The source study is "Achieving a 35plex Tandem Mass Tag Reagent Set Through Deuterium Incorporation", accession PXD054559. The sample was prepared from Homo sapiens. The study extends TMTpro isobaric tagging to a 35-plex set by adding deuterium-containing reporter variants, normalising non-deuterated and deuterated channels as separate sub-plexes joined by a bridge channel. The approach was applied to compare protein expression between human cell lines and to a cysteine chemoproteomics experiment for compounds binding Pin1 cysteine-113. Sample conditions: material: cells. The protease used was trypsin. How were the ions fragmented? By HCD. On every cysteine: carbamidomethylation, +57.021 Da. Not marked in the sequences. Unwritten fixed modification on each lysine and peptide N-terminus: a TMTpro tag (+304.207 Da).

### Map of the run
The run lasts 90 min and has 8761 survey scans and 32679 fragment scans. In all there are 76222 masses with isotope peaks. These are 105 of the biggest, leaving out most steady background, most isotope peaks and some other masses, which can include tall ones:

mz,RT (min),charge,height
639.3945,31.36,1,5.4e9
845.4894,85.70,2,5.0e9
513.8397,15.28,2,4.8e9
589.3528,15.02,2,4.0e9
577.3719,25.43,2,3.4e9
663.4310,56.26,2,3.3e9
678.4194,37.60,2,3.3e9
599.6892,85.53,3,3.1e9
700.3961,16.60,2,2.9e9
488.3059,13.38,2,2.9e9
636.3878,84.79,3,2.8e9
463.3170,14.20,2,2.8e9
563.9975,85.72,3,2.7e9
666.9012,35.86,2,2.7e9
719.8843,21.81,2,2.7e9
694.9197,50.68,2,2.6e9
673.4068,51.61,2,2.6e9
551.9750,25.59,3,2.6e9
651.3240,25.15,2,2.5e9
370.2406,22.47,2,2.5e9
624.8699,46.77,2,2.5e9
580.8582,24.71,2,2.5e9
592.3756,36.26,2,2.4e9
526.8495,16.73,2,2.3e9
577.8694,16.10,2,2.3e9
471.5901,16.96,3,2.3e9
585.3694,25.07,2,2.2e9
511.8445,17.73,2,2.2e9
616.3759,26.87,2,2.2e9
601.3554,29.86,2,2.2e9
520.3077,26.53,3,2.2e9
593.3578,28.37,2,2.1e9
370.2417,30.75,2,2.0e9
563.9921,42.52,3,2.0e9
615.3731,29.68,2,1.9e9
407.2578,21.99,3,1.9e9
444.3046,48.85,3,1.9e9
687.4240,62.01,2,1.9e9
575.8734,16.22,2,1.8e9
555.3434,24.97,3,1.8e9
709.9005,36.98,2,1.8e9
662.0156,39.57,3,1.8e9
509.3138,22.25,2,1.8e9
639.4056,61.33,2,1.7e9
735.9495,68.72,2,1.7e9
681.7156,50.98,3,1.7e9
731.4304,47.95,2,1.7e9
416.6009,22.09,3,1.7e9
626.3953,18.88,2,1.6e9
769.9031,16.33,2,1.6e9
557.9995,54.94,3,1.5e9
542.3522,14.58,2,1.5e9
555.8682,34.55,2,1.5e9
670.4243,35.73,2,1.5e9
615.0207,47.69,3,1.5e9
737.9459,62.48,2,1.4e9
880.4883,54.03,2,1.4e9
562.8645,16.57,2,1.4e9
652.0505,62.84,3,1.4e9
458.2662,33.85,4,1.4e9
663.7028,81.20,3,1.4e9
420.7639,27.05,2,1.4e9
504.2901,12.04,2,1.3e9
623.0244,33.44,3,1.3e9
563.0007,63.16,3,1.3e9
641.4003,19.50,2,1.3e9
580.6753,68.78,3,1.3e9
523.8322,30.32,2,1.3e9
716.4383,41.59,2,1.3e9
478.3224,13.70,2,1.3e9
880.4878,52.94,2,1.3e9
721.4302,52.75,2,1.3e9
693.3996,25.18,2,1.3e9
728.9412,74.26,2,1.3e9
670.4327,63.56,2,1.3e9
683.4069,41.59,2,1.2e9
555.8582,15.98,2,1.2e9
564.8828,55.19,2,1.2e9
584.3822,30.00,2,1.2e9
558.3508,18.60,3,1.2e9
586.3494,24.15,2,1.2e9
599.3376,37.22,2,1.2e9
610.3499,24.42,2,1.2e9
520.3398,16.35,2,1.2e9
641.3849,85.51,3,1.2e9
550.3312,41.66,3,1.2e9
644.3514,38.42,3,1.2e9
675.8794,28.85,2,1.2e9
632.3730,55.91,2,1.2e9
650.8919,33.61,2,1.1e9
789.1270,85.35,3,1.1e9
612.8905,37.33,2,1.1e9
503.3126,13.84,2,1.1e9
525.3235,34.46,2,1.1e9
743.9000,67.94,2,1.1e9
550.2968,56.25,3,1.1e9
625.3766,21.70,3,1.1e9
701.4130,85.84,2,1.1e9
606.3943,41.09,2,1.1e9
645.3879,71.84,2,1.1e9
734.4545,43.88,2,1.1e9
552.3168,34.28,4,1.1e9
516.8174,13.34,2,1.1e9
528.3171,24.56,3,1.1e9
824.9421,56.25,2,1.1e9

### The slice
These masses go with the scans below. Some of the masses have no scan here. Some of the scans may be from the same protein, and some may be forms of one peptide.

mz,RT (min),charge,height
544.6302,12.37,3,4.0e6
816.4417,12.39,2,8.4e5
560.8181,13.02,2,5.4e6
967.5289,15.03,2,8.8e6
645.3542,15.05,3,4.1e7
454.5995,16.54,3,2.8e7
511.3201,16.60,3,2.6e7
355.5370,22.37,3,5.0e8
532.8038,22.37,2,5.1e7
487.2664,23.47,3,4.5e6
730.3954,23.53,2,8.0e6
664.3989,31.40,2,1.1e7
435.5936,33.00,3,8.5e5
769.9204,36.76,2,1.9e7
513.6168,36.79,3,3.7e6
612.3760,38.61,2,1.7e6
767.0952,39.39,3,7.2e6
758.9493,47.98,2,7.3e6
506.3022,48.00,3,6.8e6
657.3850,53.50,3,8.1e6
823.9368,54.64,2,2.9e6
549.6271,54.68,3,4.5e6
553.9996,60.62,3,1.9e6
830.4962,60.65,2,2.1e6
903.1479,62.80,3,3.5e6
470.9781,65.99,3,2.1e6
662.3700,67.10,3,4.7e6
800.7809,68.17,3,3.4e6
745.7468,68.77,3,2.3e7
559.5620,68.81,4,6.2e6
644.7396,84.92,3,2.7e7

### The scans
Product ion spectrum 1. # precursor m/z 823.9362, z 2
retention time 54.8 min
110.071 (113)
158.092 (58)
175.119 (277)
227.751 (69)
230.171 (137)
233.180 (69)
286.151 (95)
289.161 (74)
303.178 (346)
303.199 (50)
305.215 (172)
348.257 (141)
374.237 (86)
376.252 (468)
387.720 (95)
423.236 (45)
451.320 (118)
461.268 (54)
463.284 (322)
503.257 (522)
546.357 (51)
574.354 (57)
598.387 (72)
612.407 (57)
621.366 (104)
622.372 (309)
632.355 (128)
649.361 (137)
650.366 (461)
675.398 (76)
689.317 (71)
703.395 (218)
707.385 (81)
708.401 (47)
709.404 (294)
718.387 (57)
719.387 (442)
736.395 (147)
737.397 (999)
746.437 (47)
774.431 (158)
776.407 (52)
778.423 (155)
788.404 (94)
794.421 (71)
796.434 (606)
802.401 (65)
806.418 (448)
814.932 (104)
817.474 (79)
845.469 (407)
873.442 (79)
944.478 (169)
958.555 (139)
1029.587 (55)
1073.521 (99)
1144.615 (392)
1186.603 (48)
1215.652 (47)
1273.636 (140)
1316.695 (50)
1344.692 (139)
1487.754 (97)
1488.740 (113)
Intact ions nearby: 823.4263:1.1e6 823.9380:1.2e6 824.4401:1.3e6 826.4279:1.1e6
Ion assignments: y1 at 175.119; y2 at 303.178; y4 at 503.257; y6 at 689.317; y7 at 802.401; y8 at 873.442; b4 at 774.431; b5 at 845.469; b6 at 958.555; b7 at 1029.587; b8 at 1144.615; b9 at 1215.652; b10 at 1344.692; y1-17 at 158.092; y2-17 at 286.151; a4 at 746.437; a5 at 817.474; a10 at 1316.695; prec-18^2 at 814.932
Proposed peptide: NLQNAIADAEQR
ID confidence: 90%
Alternative assignments: none

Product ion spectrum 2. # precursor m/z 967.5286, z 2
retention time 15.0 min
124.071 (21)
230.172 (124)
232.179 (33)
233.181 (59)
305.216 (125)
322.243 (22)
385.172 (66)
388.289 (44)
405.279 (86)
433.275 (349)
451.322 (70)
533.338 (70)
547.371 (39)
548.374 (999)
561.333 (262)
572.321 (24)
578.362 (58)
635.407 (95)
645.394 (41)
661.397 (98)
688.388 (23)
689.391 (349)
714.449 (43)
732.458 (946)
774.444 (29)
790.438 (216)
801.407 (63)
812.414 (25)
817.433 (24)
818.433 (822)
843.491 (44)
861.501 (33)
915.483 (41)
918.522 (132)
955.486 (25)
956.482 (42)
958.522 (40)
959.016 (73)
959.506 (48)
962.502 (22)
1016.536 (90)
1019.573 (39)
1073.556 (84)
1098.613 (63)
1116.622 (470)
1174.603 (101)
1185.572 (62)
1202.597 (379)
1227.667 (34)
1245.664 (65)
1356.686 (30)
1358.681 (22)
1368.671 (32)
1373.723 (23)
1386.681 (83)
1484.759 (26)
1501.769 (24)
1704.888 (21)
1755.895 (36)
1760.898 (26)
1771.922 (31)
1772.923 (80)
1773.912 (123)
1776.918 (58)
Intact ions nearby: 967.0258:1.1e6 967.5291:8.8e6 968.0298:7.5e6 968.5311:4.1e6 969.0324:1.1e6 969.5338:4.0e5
Ion assignments: y1 at 451.322; y2 at 548.374; y3 at 635.407; y4 at 732.458; y5 at 861.501; y6 at 918.522; y7 at 1019.573; y8 at 1116.622; y9 at 1245.664; y10 at 1373.723; y11 at 1501.769; b1 at 433.275; b2 at 561.333; b3 at 689.391; b4 at 818.433; b5 at 915.483; b6 at 1016.536; b7 at 1073.556; b8 at 1202.597; b10 at 1386.681; y4-18 at 714.449; y5-18 at 843.491; y8-18 at 1098.613; y9-18 at 1227.667; y10-17 at 1356.686; y11-17 at 1484.759; b4-17 at 801.407; b8-17 at 1185.572; b10-18 at 1368.671; a1 at 405.279; a2 at 533.338; a3 at 661.397; a4 at 790.438; a8 at 1174.603; a10 at 1358.681; prec-18^2 at 958.522; prec-17^2 at 959.016; int EPTG at 385.172; tag ion at 305.216
Proposed peptide: QQQEPTGEPSPK
ID confidence: 99%
Alternative assignments: none

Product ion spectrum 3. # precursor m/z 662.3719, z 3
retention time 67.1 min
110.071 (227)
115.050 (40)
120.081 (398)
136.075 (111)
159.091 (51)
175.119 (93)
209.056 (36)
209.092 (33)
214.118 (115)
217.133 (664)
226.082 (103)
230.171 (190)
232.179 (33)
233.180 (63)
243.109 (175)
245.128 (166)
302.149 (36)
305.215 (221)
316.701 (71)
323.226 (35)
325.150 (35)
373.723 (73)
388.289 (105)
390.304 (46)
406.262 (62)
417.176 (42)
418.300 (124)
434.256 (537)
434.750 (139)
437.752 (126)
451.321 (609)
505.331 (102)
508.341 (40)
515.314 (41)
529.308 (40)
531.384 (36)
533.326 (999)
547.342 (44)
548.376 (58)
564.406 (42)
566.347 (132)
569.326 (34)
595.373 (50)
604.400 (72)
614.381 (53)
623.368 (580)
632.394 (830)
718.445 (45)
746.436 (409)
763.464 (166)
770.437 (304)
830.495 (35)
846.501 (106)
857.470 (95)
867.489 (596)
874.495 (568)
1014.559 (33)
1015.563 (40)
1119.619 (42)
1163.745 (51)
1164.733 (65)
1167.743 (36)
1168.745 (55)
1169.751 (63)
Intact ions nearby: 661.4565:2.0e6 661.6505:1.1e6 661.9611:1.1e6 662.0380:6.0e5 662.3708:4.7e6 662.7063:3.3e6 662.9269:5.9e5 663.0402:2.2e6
Ion assignments: y1 at 451.321; y2 at 566.347; y3 at 623.368; y4 at 770.437; y5 at 867.489; y6 at 1014.559; b1 at 434.256; b2 at 533.326; b3 at 632.394; b4 at 746.436; b5 at 874.495; b2-18 at 515.314; b3-18 at 614.381; b5-17 at 857.470; a1 at 406.262; a2 at 505.331; a3 at 604.400; a4 at 718.445; a5 at 846.501; int VN at 214.118; int PF-28 at 217.133; int NQ at 243.109; int PF at 245.128; int PFG at 302.149; int PFGD at 417.176; Imm-F at 120.081; tag ion at 305.215; y6 13C at 1015.563
Proposed peptide: EVVNQPFPFGDK
ID confidence: 99%
Alternative assignments: none

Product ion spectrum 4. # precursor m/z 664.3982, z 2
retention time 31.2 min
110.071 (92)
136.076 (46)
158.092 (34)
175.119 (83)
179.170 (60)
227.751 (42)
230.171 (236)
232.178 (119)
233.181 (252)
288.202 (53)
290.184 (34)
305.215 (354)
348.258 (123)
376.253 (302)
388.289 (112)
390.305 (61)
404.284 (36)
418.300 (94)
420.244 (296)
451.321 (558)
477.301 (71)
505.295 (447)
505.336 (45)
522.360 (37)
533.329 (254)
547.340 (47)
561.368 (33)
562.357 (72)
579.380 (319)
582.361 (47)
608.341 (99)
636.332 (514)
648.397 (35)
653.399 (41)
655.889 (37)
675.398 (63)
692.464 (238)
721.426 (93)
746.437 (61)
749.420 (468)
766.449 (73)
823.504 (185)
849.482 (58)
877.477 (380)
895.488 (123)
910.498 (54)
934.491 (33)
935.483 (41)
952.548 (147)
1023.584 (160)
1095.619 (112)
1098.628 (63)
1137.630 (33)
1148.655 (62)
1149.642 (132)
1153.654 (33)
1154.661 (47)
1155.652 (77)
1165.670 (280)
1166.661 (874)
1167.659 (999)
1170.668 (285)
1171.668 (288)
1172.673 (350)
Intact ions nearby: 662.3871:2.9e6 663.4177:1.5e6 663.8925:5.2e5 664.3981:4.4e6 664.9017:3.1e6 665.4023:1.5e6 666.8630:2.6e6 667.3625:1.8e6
Ion assignments: y1 at 451.321; y2 at 522.360; y3 at 579.380; y4 at 692.464; y5 at 823.504; y6 at 952.548; b1 at 376.253; b2 at 505.295; b3 at 636.332; b4 at 749.420; b6 at 877.477; y2-17 at 505.336; y3-18 at 561.368; y3-17 at 562.357; a1 at 348.258; a2 at 477.301; a3 at 608.341; a4 at 721.426; a6 at 849.482; prec-17^2 at 655.889; tag ion at 305.215
Proposed peptide: AEMLGAK
ID confidence: 99%
Alternative assignments: none

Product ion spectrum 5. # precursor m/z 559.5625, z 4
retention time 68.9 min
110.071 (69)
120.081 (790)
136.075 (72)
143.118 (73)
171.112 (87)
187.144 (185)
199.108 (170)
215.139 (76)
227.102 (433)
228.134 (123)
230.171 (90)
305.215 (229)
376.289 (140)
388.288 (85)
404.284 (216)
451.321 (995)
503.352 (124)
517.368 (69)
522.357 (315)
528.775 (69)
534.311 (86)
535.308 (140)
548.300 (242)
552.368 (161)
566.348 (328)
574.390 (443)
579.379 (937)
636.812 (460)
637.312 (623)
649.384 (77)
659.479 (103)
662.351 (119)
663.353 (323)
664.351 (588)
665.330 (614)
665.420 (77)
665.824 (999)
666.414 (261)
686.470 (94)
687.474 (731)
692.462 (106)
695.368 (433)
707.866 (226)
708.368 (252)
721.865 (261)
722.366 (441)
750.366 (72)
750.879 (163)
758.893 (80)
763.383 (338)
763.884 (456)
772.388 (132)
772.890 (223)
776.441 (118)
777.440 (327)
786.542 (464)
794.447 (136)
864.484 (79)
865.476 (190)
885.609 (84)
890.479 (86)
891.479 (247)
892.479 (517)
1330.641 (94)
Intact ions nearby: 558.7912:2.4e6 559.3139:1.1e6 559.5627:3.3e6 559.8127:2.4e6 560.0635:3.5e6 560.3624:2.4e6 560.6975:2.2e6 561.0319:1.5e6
Ion assignments: y1 at 451.321; y2 at 522.357; y3 at 579.379; y4 at 692.462; b6^2 at 528.775; b8^2 at 636.812; b10^2 at 721.865; b11^2 at 772.388; b11-18^2 at 763.383; Imm-F at 120.081; tag ion at 305.215; b8^2 13C at 637.312; b10^2 13C at 722.366; b11-18^2 13C at 763.884; b11^2 13C at 772.890
Proposed peptide: DREGFFTN(deam)GLTLGAK
ID confidence: 95%
Alternative assignments: none

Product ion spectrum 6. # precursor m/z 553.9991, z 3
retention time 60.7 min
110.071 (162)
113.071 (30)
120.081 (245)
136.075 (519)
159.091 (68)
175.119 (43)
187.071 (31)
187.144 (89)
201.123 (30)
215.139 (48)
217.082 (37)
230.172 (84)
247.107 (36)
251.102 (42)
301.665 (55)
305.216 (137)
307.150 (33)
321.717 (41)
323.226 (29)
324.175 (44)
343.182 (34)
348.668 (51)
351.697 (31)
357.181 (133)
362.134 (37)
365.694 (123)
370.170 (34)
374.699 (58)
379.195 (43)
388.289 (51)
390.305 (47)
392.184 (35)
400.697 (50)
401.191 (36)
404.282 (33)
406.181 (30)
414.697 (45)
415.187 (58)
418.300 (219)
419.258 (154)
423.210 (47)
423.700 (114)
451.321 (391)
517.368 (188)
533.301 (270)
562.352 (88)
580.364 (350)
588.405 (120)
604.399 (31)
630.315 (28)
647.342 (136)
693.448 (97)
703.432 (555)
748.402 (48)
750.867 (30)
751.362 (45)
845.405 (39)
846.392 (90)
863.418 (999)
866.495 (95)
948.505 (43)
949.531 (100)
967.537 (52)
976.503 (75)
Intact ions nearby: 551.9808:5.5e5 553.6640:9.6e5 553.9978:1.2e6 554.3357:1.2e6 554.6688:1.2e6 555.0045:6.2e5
Ion assignments: y1 at 451.321; y2 at 580.364; y3 at 693.448; b1 at 418.300; b2 at 517.368; b3 at 588.405; b4 at 703.432; b5 at 866.495; b6 at 967.537; y2-18 at 562.352; b6-18 at 949.531; a1 at 390.305; Imm-Y at 136.075; tag ion at 305.216
Proposed peptide: LVADYTLEK
ID confidence: 99%
Alternative assignments: none

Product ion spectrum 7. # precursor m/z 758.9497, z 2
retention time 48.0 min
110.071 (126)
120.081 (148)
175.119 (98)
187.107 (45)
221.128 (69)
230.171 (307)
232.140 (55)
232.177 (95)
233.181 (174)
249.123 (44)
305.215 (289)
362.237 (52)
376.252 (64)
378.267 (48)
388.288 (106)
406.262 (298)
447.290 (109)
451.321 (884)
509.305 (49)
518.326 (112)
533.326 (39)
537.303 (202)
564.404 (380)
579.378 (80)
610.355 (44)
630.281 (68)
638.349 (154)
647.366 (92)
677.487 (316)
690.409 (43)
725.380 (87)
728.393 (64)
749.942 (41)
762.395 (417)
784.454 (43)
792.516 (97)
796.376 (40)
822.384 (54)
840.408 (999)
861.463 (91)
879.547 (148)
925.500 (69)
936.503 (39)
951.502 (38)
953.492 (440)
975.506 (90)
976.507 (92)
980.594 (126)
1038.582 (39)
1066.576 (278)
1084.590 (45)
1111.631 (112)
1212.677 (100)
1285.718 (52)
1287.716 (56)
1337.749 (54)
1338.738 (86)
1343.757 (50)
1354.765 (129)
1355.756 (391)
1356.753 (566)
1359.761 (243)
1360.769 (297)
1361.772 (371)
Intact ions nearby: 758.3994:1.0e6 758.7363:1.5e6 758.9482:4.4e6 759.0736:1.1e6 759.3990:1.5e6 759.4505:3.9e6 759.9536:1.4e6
Ion assignments: y1 at 451.321; y2 at 564.404; y3 at 677.487; y4 at 792.516; y5 at 879.547; y6 at 980.594; y7 at 1111.631; b1 at 406.262; b2 at 537.303; b3 at 638.349; b4 at 725.380; b5 at 840.408; b6 at 953.492; b7 at 1066.576; a1 at 378.267; a2 at 509.305; a3 at 610.355; a6 at 925.500; a7 at 1038.582; prec-18^2 at 749.942; tag ion at 305.215
Proposed peptide: TMTSDILK
ID confidence: 99%
Alternative assignments: none

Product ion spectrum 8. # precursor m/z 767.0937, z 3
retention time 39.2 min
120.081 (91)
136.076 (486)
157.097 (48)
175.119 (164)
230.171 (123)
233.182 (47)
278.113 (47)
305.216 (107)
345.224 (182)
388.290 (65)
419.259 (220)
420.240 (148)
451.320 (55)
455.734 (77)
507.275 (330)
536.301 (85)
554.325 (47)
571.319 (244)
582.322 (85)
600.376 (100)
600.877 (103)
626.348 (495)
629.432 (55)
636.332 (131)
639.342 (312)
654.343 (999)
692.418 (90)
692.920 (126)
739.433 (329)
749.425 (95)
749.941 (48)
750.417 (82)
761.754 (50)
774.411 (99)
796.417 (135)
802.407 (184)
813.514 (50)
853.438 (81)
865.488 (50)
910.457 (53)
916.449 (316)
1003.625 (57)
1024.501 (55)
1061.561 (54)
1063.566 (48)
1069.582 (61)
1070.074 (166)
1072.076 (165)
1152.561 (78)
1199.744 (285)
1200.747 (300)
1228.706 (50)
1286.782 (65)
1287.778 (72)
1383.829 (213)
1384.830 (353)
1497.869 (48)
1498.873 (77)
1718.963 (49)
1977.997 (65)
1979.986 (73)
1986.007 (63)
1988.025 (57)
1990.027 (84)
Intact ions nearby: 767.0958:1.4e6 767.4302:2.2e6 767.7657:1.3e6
Ion assignments: y1 at 175.119; y3 at 345.224; y5 at 571.319; y6 at 1003.625; y8 at 1199.744; y8^2 at 600.376; y9 at 1286.782; y10 at 1383.829; y10^2 at 692.418; y11 at 1497.869; b1 at 419.259; b2 at 582.322; b3 at 639.342; b4 at 802.407; b5 at 916.449; a2 at 554.325; a4 at 774.411; int PVK at 629.432; int PSPVK at 813.514; Imm-Y at 136.076; tag ion at 305.216; y8^2 13C at 600.877; y10^2 13C at 692.920; y8 13C at 1200.747; y9 13C at 1287.778; y10 13C at 1384.830; y11 13C at 1498.873
Proposed peptide: NYGYNPSPVKPEGLR
ID confidence: 99%
Alternative assignments: none

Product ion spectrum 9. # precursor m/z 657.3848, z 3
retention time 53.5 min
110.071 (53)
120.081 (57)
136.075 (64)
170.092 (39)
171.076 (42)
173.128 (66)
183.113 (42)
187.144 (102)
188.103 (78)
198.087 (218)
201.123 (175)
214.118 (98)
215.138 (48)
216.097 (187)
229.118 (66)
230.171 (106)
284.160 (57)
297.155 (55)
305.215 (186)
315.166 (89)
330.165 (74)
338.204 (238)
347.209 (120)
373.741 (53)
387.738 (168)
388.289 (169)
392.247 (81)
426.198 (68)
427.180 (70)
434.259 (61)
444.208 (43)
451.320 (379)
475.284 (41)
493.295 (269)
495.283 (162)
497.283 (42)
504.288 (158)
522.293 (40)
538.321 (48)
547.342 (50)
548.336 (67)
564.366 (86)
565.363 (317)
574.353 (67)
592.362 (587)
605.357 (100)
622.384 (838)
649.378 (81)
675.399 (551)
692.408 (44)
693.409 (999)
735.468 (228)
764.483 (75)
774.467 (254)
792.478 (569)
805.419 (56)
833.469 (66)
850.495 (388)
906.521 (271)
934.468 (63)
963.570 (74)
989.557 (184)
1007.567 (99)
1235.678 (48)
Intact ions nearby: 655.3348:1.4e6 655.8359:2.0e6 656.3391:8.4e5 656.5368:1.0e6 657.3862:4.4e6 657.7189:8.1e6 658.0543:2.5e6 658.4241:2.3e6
Ion assignments: y1 at 451.320; y2 at 565.363; y3 at 622.384; y4 at 735.468; y5 at 850.495; y6 at 963.570; b1 at 392.247; b2 at 493.295; b3 at 592.362; b4 at 693.409; b5 at 792.478; b6 at 906.521; b7 at 1007.567; b9 at 1235.678; y2-17 at 548.336; y3-17 at 605.357; y5-17 at 833.469; b2-18 at 475.284; b3-18 at 574.353; b4-18 at 675.399; b5-18 at 774.467; b7-18 at 989.557; a3 at 564.366; a5 at 764.483; int TV-28 at 173.128; int TV-18 at 183.113; int TI-28 at 187.144; int NT-28 at 188.103; int NT-18 at 198.087; int TV at 201.123; int VN at 214.118; int TI at 215.138; int NT at 216.097; int ID at 229.118; int TVN-18 at 297.155; int TVN at 315.166; int TID at 330.165; int NTID at 444.208; tag ion at 305.215
Proposed peptide: STVTVNTIDLGNK
ID confidence: 99%
Alternative assignments: none

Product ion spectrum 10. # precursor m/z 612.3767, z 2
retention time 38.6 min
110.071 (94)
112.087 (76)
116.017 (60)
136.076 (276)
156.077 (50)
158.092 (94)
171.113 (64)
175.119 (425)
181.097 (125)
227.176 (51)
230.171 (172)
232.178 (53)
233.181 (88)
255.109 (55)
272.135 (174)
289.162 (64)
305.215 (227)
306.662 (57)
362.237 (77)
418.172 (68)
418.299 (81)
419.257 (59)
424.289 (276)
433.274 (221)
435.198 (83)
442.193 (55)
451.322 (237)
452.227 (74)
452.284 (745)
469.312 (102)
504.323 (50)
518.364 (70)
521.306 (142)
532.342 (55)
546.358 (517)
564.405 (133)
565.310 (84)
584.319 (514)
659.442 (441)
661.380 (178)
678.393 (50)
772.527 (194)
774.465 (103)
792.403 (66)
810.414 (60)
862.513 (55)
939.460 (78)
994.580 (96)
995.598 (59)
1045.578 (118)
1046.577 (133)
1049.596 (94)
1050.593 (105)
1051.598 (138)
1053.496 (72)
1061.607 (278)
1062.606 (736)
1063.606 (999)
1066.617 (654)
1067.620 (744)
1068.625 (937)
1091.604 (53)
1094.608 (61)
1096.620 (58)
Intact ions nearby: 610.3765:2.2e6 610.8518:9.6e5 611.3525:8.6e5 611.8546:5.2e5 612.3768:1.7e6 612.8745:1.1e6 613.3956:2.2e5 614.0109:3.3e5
Ion assignments: y1 at 175.119; y2 at 289.162; y3 at 452.227; y4 at 565.310; y5 at 678.393; y7 at 862.513; b1 at 362.237; b2 at 433.274; b3 at 546.358; b4 at 659.442; b5 at 772.527; y1-17 at 158.092; y2-17 at 272.135; y3-17 at 435.198; a3 at 518.364; Imm-R-17 at 112.087; Imm-Y at 136.076; tag ion at 305.215
Proposed peptide: GAIILYNR
ID confidence: 99%
Alternative assignments: none

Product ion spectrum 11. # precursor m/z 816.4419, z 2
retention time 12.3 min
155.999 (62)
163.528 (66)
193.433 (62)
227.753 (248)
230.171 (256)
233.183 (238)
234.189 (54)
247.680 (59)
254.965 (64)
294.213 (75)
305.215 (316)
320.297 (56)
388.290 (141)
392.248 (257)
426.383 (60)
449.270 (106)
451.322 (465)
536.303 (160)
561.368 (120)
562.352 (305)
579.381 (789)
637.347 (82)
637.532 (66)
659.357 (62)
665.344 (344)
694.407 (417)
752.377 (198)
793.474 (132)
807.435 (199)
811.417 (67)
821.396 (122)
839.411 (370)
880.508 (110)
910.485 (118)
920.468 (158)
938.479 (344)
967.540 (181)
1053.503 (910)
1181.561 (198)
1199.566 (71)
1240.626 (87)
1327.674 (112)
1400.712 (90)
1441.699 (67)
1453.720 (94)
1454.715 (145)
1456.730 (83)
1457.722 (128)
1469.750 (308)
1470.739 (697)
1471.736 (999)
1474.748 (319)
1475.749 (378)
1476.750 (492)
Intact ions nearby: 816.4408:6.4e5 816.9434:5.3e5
Ion assignments: y1 at 451.322; y2 at 579.381; y3 at 694.407; y4 at 793.474; y5 at 880.508; y6 at 967.540; y9 at 1240.626; b1 at 392.248; b2 at 449.270; b3 at 536.303; b4 at 665.344; b5 at 752.377; b6 at 839.411; b7 at 938.479; b8 at 1053.503; b9 at 1181.561; y2-18 at 561.368; y2-17 at 562.352; b6-18 at 821.396; b7-18 at 920.468; a4 at 637.347; a6 at 811.417; a7 at 910.485; prec-18^2 at 807.435; tag ion at 305.215
Proposed peptide: SGSESSVDQK
ID confidence: 99%
Alternative assignments: none

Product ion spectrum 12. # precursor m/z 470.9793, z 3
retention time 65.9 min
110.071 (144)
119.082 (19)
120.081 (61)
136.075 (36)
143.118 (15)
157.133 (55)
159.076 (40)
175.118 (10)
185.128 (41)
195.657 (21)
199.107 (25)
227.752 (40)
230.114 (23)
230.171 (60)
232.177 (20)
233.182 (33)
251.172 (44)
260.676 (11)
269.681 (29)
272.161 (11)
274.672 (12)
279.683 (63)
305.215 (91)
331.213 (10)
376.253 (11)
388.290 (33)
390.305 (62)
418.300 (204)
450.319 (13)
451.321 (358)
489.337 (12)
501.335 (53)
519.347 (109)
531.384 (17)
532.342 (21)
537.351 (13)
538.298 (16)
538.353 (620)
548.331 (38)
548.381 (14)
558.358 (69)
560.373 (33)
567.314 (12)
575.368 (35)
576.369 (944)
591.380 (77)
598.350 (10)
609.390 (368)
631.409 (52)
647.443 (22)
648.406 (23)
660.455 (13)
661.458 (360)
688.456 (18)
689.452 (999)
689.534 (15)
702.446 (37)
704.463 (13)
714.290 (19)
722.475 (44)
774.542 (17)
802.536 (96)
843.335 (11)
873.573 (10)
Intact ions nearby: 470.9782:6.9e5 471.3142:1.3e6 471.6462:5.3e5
Ion assignments: y1 at 451.321; y2 at 538.353; y2^2 at 269.681; y3 at 609.390; y4 at 722.475; b1 at 418.300; b2 at 519.347; b3 at 576.369; b4 at 689.452; b5 at 802.536; b6 at 873.573; y2-18^2 at 260.676; y3-18 at 591.380; y4-18 at 704.463; b2-18 at 501.335; b3-18 at 558.358; a1 at 390.305; a4 at 661.458; a5 at 774.542; int LA-28 at 157.133; int TG at 159.076; int LA at 185.128; int TGL at 272.161; tag ion at 305.215
Proposed peptide: ITGLLASK
ID confidence: 99%
Alternative assignments: none

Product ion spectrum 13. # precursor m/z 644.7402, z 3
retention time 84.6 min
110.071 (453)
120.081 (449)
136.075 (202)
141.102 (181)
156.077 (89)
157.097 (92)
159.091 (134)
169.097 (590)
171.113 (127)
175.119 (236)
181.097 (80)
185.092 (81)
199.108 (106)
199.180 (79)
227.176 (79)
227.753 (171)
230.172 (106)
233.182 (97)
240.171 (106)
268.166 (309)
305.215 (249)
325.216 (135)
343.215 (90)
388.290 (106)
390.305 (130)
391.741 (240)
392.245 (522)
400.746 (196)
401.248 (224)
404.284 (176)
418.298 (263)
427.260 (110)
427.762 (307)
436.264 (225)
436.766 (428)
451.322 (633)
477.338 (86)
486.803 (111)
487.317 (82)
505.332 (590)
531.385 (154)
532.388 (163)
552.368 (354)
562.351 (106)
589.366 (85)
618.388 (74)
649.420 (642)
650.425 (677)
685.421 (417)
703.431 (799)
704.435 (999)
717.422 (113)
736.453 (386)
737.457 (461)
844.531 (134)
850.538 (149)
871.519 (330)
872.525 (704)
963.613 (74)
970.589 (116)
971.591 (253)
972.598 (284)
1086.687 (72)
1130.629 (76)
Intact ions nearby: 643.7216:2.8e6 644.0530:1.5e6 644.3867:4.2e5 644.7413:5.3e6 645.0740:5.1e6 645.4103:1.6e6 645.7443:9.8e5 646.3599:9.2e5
Ion assignments: y1 at 451.322; y2 at 552.368; y3 at 649.420; y3^2 at 325.216; y4 at 736.453; b1 at 392.245; b2 at 505.332; b4 at 703.431; b6 at 871.519; b7 at 970.589; b2-18 at 487.317; b4-18 at 685.421; a2 at 477.338; int PAV at 268.166; tag ion at 305.215
Proposed peptide: SLPTPAVLLSPTK
ID confidence: 99%
Alternative assignments: none

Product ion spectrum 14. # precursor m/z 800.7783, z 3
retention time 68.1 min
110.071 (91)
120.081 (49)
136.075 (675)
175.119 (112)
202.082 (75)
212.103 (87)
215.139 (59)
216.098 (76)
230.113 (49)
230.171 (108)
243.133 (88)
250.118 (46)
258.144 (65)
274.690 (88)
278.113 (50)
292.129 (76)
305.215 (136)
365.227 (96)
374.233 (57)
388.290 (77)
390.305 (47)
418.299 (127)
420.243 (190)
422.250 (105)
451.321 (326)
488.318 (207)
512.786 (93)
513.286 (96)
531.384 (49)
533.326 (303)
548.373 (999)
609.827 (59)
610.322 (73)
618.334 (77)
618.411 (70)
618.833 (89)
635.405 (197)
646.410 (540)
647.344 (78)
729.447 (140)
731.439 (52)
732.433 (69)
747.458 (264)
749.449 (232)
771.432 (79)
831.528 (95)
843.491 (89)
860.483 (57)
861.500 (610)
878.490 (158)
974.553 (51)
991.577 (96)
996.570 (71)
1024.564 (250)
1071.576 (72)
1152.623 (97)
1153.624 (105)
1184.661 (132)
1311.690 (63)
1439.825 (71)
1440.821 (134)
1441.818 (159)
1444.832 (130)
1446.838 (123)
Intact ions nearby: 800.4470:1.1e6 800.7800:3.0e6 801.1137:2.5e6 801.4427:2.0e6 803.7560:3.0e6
Ion assignments: y1 at 451.321; y2 at 548.373; y2^2 at 274.690; y3 at 635.405; y4 at 749.449; y5 at 878.490; y6 at 991.577; b1 at 420.243; b2 at 533.326; b3 at 646.410; b4 at 747.458; b5 at 861.500; b6 at 1024.564; b7 at 1152.623; y4-18 at 731.439; y5-18 at 860.483; y6-17 at 974.553; b4-18 at 729.447; b5-18 at 843.491; a3 at 618.411; a6 at 996.570; int NS at 202.082; int QT-18 at 212.103; int LT at 215.139; int TN at 216.098; int QT at 230.113; int LE at 243.133; int NY-28 at 250.118; int TGV at 258.144; int NY at 278.113; int YQ at 292.129; Imm-Y at 136.075; tag ion at 305.215; b7 13C at 1153.624
Proposed peptide: DLLTNYQTGVLENSPK
ID confidence: 99%
Alternative assignments: none

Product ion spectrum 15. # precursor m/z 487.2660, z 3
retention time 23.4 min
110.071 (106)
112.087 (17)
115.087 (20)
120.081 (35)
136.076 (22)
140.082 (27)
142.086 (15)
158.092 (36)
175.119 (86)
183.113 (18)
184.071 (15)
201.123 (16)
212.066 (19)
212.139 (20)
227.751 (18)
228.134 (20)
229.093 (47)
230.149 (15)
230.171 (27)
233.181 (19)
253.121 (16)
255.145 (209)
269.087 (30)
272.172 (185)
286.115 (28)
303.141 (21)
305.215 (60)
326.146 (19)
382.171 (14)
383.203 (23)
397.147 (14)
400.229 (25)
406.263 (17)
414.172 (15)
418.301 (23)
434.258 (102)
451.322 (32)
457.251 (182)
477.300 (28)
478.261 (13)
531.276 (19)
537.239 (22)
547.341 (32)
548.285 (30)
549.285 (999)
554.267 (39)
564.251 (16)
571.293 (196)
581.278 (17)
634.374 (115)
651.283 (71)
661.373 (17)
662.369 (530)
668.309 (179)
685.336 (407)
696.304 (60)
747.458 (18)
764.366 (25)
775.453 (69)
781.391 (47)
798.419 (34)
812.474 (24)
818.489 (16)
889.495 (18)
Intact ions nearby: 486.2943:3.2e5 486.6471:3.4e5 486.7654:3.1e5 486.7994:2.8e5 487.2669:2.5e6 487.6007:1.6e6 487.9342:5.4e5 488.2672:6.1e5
Ion assignments: y1 at 175.119; y2 at 272.172; y3 at 400.229; y4 at 457.251; y5 at 571.293; y6 at 685.336; y7 at 798.419; b1 at 434.258; b2 at 549.285; b3 at 662.369; b4 at 775.453; b5 at 889.495; y1-17 at 158.092; y2-17 at 255.145; y3-17 at 383.203; y5-17 at 554.267; y6-17 at 668.309; y7-17 at 781.391; b2-18 at 531.276; a1 at 406.263; a3 at 634.374; a4 at 747.458; int LN at 228.134; int NN at 229.093; int NNG at 286.115; int NNGQ at 414.172; Imm-R-17 at 112.087; tag ion at 305.215
Proposed peptide: EDLLNNGQPR
ID confidence: 99%
Alternative assignments: none

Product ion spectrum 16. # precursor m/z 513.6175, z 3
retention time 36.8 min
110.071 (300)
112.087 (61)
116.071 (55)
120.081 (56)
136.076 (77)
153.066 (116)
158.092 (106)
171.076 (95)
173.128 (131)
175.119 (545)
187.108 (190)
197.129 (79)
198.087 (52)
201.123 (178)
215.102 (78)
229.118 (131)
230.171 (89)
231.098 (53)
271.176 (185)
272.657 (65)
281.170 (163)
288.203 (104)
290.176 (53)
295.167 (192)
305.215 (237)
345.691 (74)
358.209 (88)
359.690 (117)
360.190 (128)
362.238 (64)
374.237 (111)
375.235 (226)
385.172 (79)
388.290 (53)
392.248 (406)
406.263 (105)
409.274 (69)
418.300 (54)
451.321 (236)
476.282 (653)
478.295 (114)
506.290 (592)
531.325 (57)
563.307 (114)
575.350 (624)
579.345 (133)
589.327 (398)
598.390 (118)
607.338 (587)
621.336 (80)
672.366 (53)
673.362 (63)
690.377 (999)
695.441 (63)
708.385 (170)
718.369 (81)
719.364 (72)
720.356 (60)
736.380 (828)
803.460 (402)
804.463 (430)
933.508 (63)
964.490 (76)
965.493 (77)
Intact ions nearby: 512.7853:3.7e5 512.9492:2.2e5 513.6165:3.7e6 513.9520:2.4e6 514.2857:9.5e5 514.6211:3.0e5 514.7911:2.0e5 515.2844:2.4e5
Ion assignments: y1 at 175.119; y2 at 288.203; y3 at 375.235; y4 at 476.282; y5 at 575.350; y6 at 690.377; y6^2 at 345.691; y7 at 803.460; b1 at 392.248; b2 at 506.290; b3 at 607.338; b4 at 736.380; b6 at 964.490; y1-17 at 158.092; y2-17 at 271.176; y3-17 at 358.209; y6-18 at 672.366; b3-18 at 589.327; b4-18 at 718.369; a2 at 478.295; a3 at 579.345; a4 at 708.385; int VT-28 at 173.128; int DV-28 at 187.108; int VT at 201.123; int DV at 215.102; int ID at 229.118; int TE at 231.098; Imm-R-17 at 112.087; tag ion at 305.215; b6 13C at 965.493
Proposed peptide: SNTEIDVTSLR
ID confidence: 99%
Alternative assignments: none

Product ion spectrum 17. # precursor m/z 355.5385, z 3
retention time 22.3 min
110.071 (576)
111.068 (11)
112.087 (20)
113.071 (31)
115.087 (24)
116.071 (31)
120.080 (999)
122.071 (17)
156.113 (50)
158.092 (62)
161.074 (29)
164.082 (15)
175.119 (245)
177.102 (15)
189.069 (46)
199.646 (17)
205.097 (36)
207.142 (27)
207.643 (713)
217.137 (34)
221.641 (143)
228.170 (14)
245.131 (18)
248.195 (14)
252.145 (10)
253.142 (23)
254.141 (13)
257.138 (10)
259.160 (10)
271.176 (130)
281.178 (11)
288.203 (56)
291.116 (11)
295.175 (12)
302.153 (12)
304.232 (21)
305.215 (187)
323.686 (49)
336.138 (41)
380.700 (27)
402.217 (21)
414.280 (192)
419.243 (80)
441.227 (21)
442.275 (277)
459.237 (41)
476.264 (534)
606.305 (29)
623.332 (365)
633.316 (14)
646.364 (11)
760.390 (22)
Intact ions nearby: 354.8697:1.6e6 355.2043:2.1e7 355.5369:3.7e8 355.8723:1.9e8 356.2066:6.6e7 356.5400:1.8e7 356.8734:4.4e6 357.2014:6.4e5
Ion assignments: y1 at 175.119; y2 at 288.203; y4 at 442.275; y4^2 at 221.641; b4 at 623.332; y1-17 at 158.092; y2-17 at 271.176; Imm-R-17 at 112.087; tag ion at 305.215
Proposed peptide: SGSSPGLR
ID confidence: 85%
Alternative assignments: anything else (confidence 15%)

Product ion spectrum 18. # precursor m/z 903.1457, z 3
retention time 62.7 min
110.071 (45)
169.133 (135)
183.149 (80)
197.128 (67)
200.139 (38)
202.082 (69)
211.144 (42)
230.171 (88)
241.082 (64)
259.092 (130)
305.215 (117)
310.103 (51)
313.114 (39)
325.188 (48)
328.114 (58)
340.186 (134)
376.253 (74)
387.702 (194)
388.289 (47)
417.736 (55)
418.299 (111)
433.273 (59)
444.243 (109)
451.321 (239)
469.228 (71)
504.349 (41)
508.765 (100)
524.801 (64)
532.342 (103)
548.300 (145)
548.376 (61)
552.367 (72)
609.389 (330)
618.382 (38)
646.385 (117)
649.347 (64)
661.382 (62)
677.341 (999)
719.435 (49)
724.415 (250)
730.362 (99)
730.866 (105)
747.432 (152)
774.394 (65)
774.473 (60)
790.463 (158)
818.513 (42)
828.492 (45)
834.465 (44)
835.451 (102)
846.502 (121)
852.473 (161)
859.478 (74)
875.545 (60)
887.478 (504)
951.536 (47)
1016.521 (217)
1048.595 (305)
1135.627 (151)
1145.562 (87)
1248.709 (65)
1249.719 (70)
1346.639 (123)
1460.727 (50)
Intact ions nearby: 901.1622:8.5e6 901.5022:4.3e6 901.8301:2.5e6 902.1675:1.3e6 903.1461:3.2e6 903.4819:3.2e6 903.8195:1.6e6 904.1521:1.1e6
Ion assignments: y1 at 451.321; y2 at 552.367; y3 at 609.389; y4 at 724.415; y5 at 852.473; y6 at 951.536; y7 at 1048.595; y7^2 at 524.801; y8 at 1135.627; y9 at 1248.709; b3 at 548.300; b4 at 677.341; b5 at 774.394; b6 at 887.478; b7 at 1016.521; b8 at 1145.562; b10 at 1346.639; y5-18 at 834.465; y5-17 at 835.451; y5-18^2 at 417.736; a4 at 649.347; a6 at 859.478; int PV-28 at 169.133; int PI-28 at 183.149; int PV at 197.128; int SN at 202.082; int PI at 211.144; int EE-18 at 241.082; int EE at 259.092; int PVQ at 325.188; int EPI at 340.186; int EEPI at 469.228; tag ion at 305.215; y9 13C at 1249.719
Proposed peptide: GGEEPIEESNILSPVQDGTK
ID confidence: 99%
Alternative assignments: none

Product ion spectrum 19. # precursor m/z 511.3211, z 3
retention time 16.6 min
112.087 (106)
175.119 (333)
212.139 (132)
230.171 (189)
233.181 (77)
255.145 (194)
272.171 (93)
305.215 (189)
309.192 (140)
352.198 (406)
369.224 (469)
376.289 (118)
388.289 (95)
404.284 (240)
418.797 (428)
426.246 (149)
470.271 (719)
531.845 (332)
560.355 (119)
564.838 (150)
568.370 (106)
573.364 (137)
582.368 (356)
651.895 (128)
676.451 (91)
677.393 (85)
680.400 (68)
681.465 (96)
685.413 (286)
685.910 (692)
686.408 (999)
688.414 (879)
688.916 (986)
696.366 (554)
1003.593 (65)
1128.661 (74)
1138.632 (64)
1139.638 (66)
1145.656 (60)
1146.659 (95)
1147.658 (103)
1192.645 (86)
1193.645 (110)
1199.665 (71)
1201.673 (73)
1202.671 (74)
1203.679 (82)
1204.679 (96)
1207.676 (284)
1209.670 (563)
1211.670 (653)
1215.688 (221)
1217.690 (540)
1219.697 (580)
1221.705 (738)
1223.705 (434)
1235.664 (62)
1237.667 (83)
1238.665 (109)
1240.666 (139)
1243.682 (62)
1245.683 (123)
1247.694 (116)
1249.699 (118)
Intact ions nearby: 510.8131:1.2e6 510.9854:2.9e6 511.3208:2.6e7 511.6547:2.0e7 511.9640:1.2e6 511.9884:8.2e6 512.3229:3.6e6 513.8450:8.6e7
Ion assignments: y1 at 175.119; y2 at 272.171; y3 at 369.224; y4 at 470.271; y6 at 696.366; y7 at 1128.661; y7^2 at 564.838; b1 at 404.284; b2^2 at 418.797; b4^2 at 531.845; b5^2 at 582.368; y2-17 at 255.145; y3-17 at 352.198; b5-18^2 at 573.364; a1 at 376.289; Imm-R-17 at 112.087; tag ion at 305.215
Proposed peptide: VKPETPPR
ID confidence: 99%
Alternative assignments: none

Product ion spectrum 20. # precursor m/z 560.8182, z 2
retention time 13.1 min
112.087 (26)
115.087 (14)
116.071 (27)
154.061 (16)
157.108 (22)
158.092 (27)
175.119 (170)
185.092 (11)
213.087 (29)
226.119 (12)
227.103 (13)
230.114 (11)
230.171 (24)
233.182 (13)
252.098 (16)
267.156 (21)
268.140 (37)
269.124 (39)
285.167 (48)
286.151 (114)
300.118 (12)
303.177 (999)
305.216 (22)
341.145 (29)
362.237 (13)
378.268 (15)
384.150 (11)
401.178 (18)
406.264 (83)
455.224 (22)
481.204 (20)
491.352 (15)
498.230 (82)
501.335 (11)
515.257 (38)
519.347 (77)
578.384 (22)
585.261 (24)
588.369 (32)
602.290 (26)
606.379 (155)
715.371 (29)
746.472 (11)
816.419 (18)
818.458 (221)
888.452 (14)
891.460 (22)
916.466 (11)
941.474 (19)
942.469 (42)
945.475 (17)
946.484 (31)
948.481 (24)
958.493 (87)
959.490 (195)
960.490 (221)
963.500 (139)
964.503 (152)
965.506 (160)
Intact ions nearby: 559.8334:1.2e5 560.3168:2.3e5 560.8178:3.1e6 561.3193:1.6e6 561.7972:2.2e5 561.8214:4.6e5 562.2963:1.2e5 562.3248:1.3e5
Ion assignments: y1 at 175.119; y2 at 303.177; y4 at 515.257; y5 at 602.290; y6 at 715.371; b1 at 406.264; b2 at 519.347; b3 at 606.379; b5 at 818.458; y1-18 at 157.108; y1-17 at 158.092; y2-18 at 285.167; y2-17 at 286.151; y3-17 at 401.178; y4-17 at 498.230; y5-17 at 585.261; b2-18 at 501.335; b3-18 at 588.369; a1 at 378.268; a2 at 491.352; a3 at 578.384; int SP at 185.092; int PD at 213.087; int SPD at 300.118; int PDQ at 341.145; Imm-R-17 at 112.087; tag ion at 305.216
Proposed peptide: TLSPDQR
ID confidence: 95%
Alternative assignments: none

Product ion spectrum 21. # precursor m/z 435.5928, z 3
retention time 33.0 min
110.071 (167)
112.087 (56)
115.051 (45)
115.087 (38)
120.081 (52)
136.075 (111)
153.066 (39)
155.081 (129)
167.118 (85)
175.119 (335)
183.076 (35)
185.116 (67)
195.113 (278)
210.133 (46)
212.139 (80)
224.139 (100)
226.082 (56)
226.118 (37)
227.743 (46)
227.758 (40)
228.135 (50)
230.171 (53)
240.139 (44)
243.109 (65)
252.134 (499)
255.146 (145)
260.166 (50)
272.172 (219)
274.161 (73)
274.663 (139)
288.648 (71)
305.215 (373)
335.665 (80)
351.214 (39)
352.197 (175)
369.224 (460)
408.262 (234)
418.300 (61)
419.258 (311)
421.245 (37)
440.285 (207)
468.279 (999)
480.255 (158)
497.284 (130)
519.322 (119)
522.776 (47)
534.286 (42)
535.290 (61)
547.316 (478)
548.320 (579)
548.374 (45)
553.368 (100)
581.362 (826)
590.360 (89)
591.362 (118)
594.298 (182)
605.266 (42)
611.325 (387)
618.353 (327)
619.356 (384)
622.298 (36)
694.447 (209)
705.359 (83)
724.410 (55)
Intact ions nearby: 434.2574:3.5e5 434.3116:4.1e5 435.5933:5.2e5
Ion assignments: y1 at 175.119; y2 at 272.172; y3 at 369.224; y3^2 at 185.116; y4 at 497.284; y5 at 611.325; y6 at 724.410; b1 at 468.279; b2 at 581.362; b3 at 694.447; y2-17 at 255.146; y3-18 at 351.214; y3-17 at 352.197; y4-17 at 480.255; y5-17 at 594.298; a1 at 440.285; a2 at 553.368; int PP-28 at 167.118; int PP at 195.113; int QP at 226.118; int LN at 228.135; int NQ at 243.109; Imm-R-17 at 112.087; Imm-Y at 136.075; tag ion at 305.215
Proposed peptide: YLLNQPPR
ID confidence: 99%
Alternative assignments: none

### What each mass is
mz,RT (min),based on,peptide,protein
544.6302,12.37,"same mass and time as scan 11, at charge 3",SGSESSVDQK,SRRM2
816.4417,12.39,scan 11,SGSESSVDQK,SRRM2
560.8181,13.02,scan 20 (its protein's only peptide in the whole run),TLSPDQR,ING5 (rests on one peptide)
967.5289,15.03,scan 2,QQQEPTGEPSPK,HMGA2
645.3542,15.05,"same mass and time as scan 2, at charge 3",QQQEPTGEPSPK,HMGA2
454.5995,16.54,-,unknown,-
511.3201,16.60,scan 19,VKPETPPR,SRRM2
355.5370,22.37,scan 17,SGSSPGLR,SRRM2
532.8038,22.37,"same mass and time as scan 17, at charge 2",SGSSPGLR,SRRM2
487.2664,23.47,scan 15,EDLLNNGQPR,PALLD
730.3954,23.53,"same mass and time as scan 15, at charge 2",EDLLNNGQPR,PALLD
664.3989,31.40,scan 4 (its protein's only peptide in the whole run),AEMLGAK,KIF3B (rests on one peptide)
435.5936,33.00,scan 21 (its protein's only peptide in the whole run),YLLNQPPR,SLC27A4 (rests on one peptide)
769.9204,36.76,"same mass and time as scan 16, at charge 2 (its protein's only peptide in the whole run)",SNTEIDVTSLR,AHCYL1 (rests on one peptide)
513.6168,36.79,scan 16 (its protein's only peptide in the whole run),SNTEIDVTSLR,AHCYL1 (rests on one peptide)
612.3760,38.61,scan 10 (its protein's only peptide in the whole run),GAIILYNR,NUDT22 (rests on one peptide)
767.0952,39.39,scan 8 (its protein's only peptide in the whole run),NYGYNPSPVKPEGLR,SETDB1 (rests on one peptide)
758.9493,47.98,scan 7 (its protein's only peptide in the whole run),TMTSDILK,MAD2L2 (rests on one peptide)
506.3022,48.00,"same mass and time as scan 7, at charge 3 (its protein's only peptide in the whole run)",TMTSDILK,MAD2L2 (rests on one peptide)
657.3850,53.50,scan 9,STVTVNTIDLGNK,ITPR2
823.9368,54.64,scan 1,NLQNAIADAEQR,"KRT5 (or a close relative), a contaminant"
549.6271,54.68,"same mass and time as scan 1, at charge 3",NLQNAIADAEQR,"KRT5 (or a close relative), a contaminant"
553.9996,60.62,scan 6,LVADYTLEK,RAD54L2
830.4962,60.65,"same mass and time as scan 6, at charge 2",LVADYTLEK,RAD54L2
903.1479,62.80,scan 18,GGEEPIEESNILSPVQDGTK,ITPR2
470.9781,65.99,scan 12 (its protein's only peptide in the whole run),ITGLLASK,PHF20L1 (rests on one peptide)
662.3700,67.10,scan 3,EVVNQPFPFGDK,ITPR2
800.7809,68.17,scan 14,DLLTNYQTGVLENSPK,RAD54L2
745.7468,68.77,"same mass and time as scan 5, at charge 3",DREGFFTN(deam)GLTLGAK,PFN2
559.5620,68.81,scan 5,DREGFFTN(deam)GLTLGAK,PFN2
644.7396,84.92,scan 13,SLPTPAVLLSPTK,PALLD

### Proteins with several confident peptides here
- Scans 3, 9 and 18: 3 peptides of Inositol 1,4,5-trisphosphate-gated calcium channel ITPR2 (ITPR2, Q14571). These scans cover residues 844-855, 1148-1167 and 1823-1835 of its 2701 residues.
- Scans 6 and 14: 2 peptides of Helicase ARIP4 (RAD54L2, Q9Y4B4). These scans cover residues 707-722 and 864-872 of its 1467 residues.
- Scans 11, 17 and 19: 3 peptides of Serine/arginine repetitive matrix protein 2 (SRRM2, Q9UQ35). These scans cover residues 979-986, 1441-1448 and 1517-1526 of its 2752 residues.
- Scans 13 and 15: 2 peptides of Palladin (PALLD, Q8WX93). These scans cover residues 632-644 and 916-925 of its 1383 residues.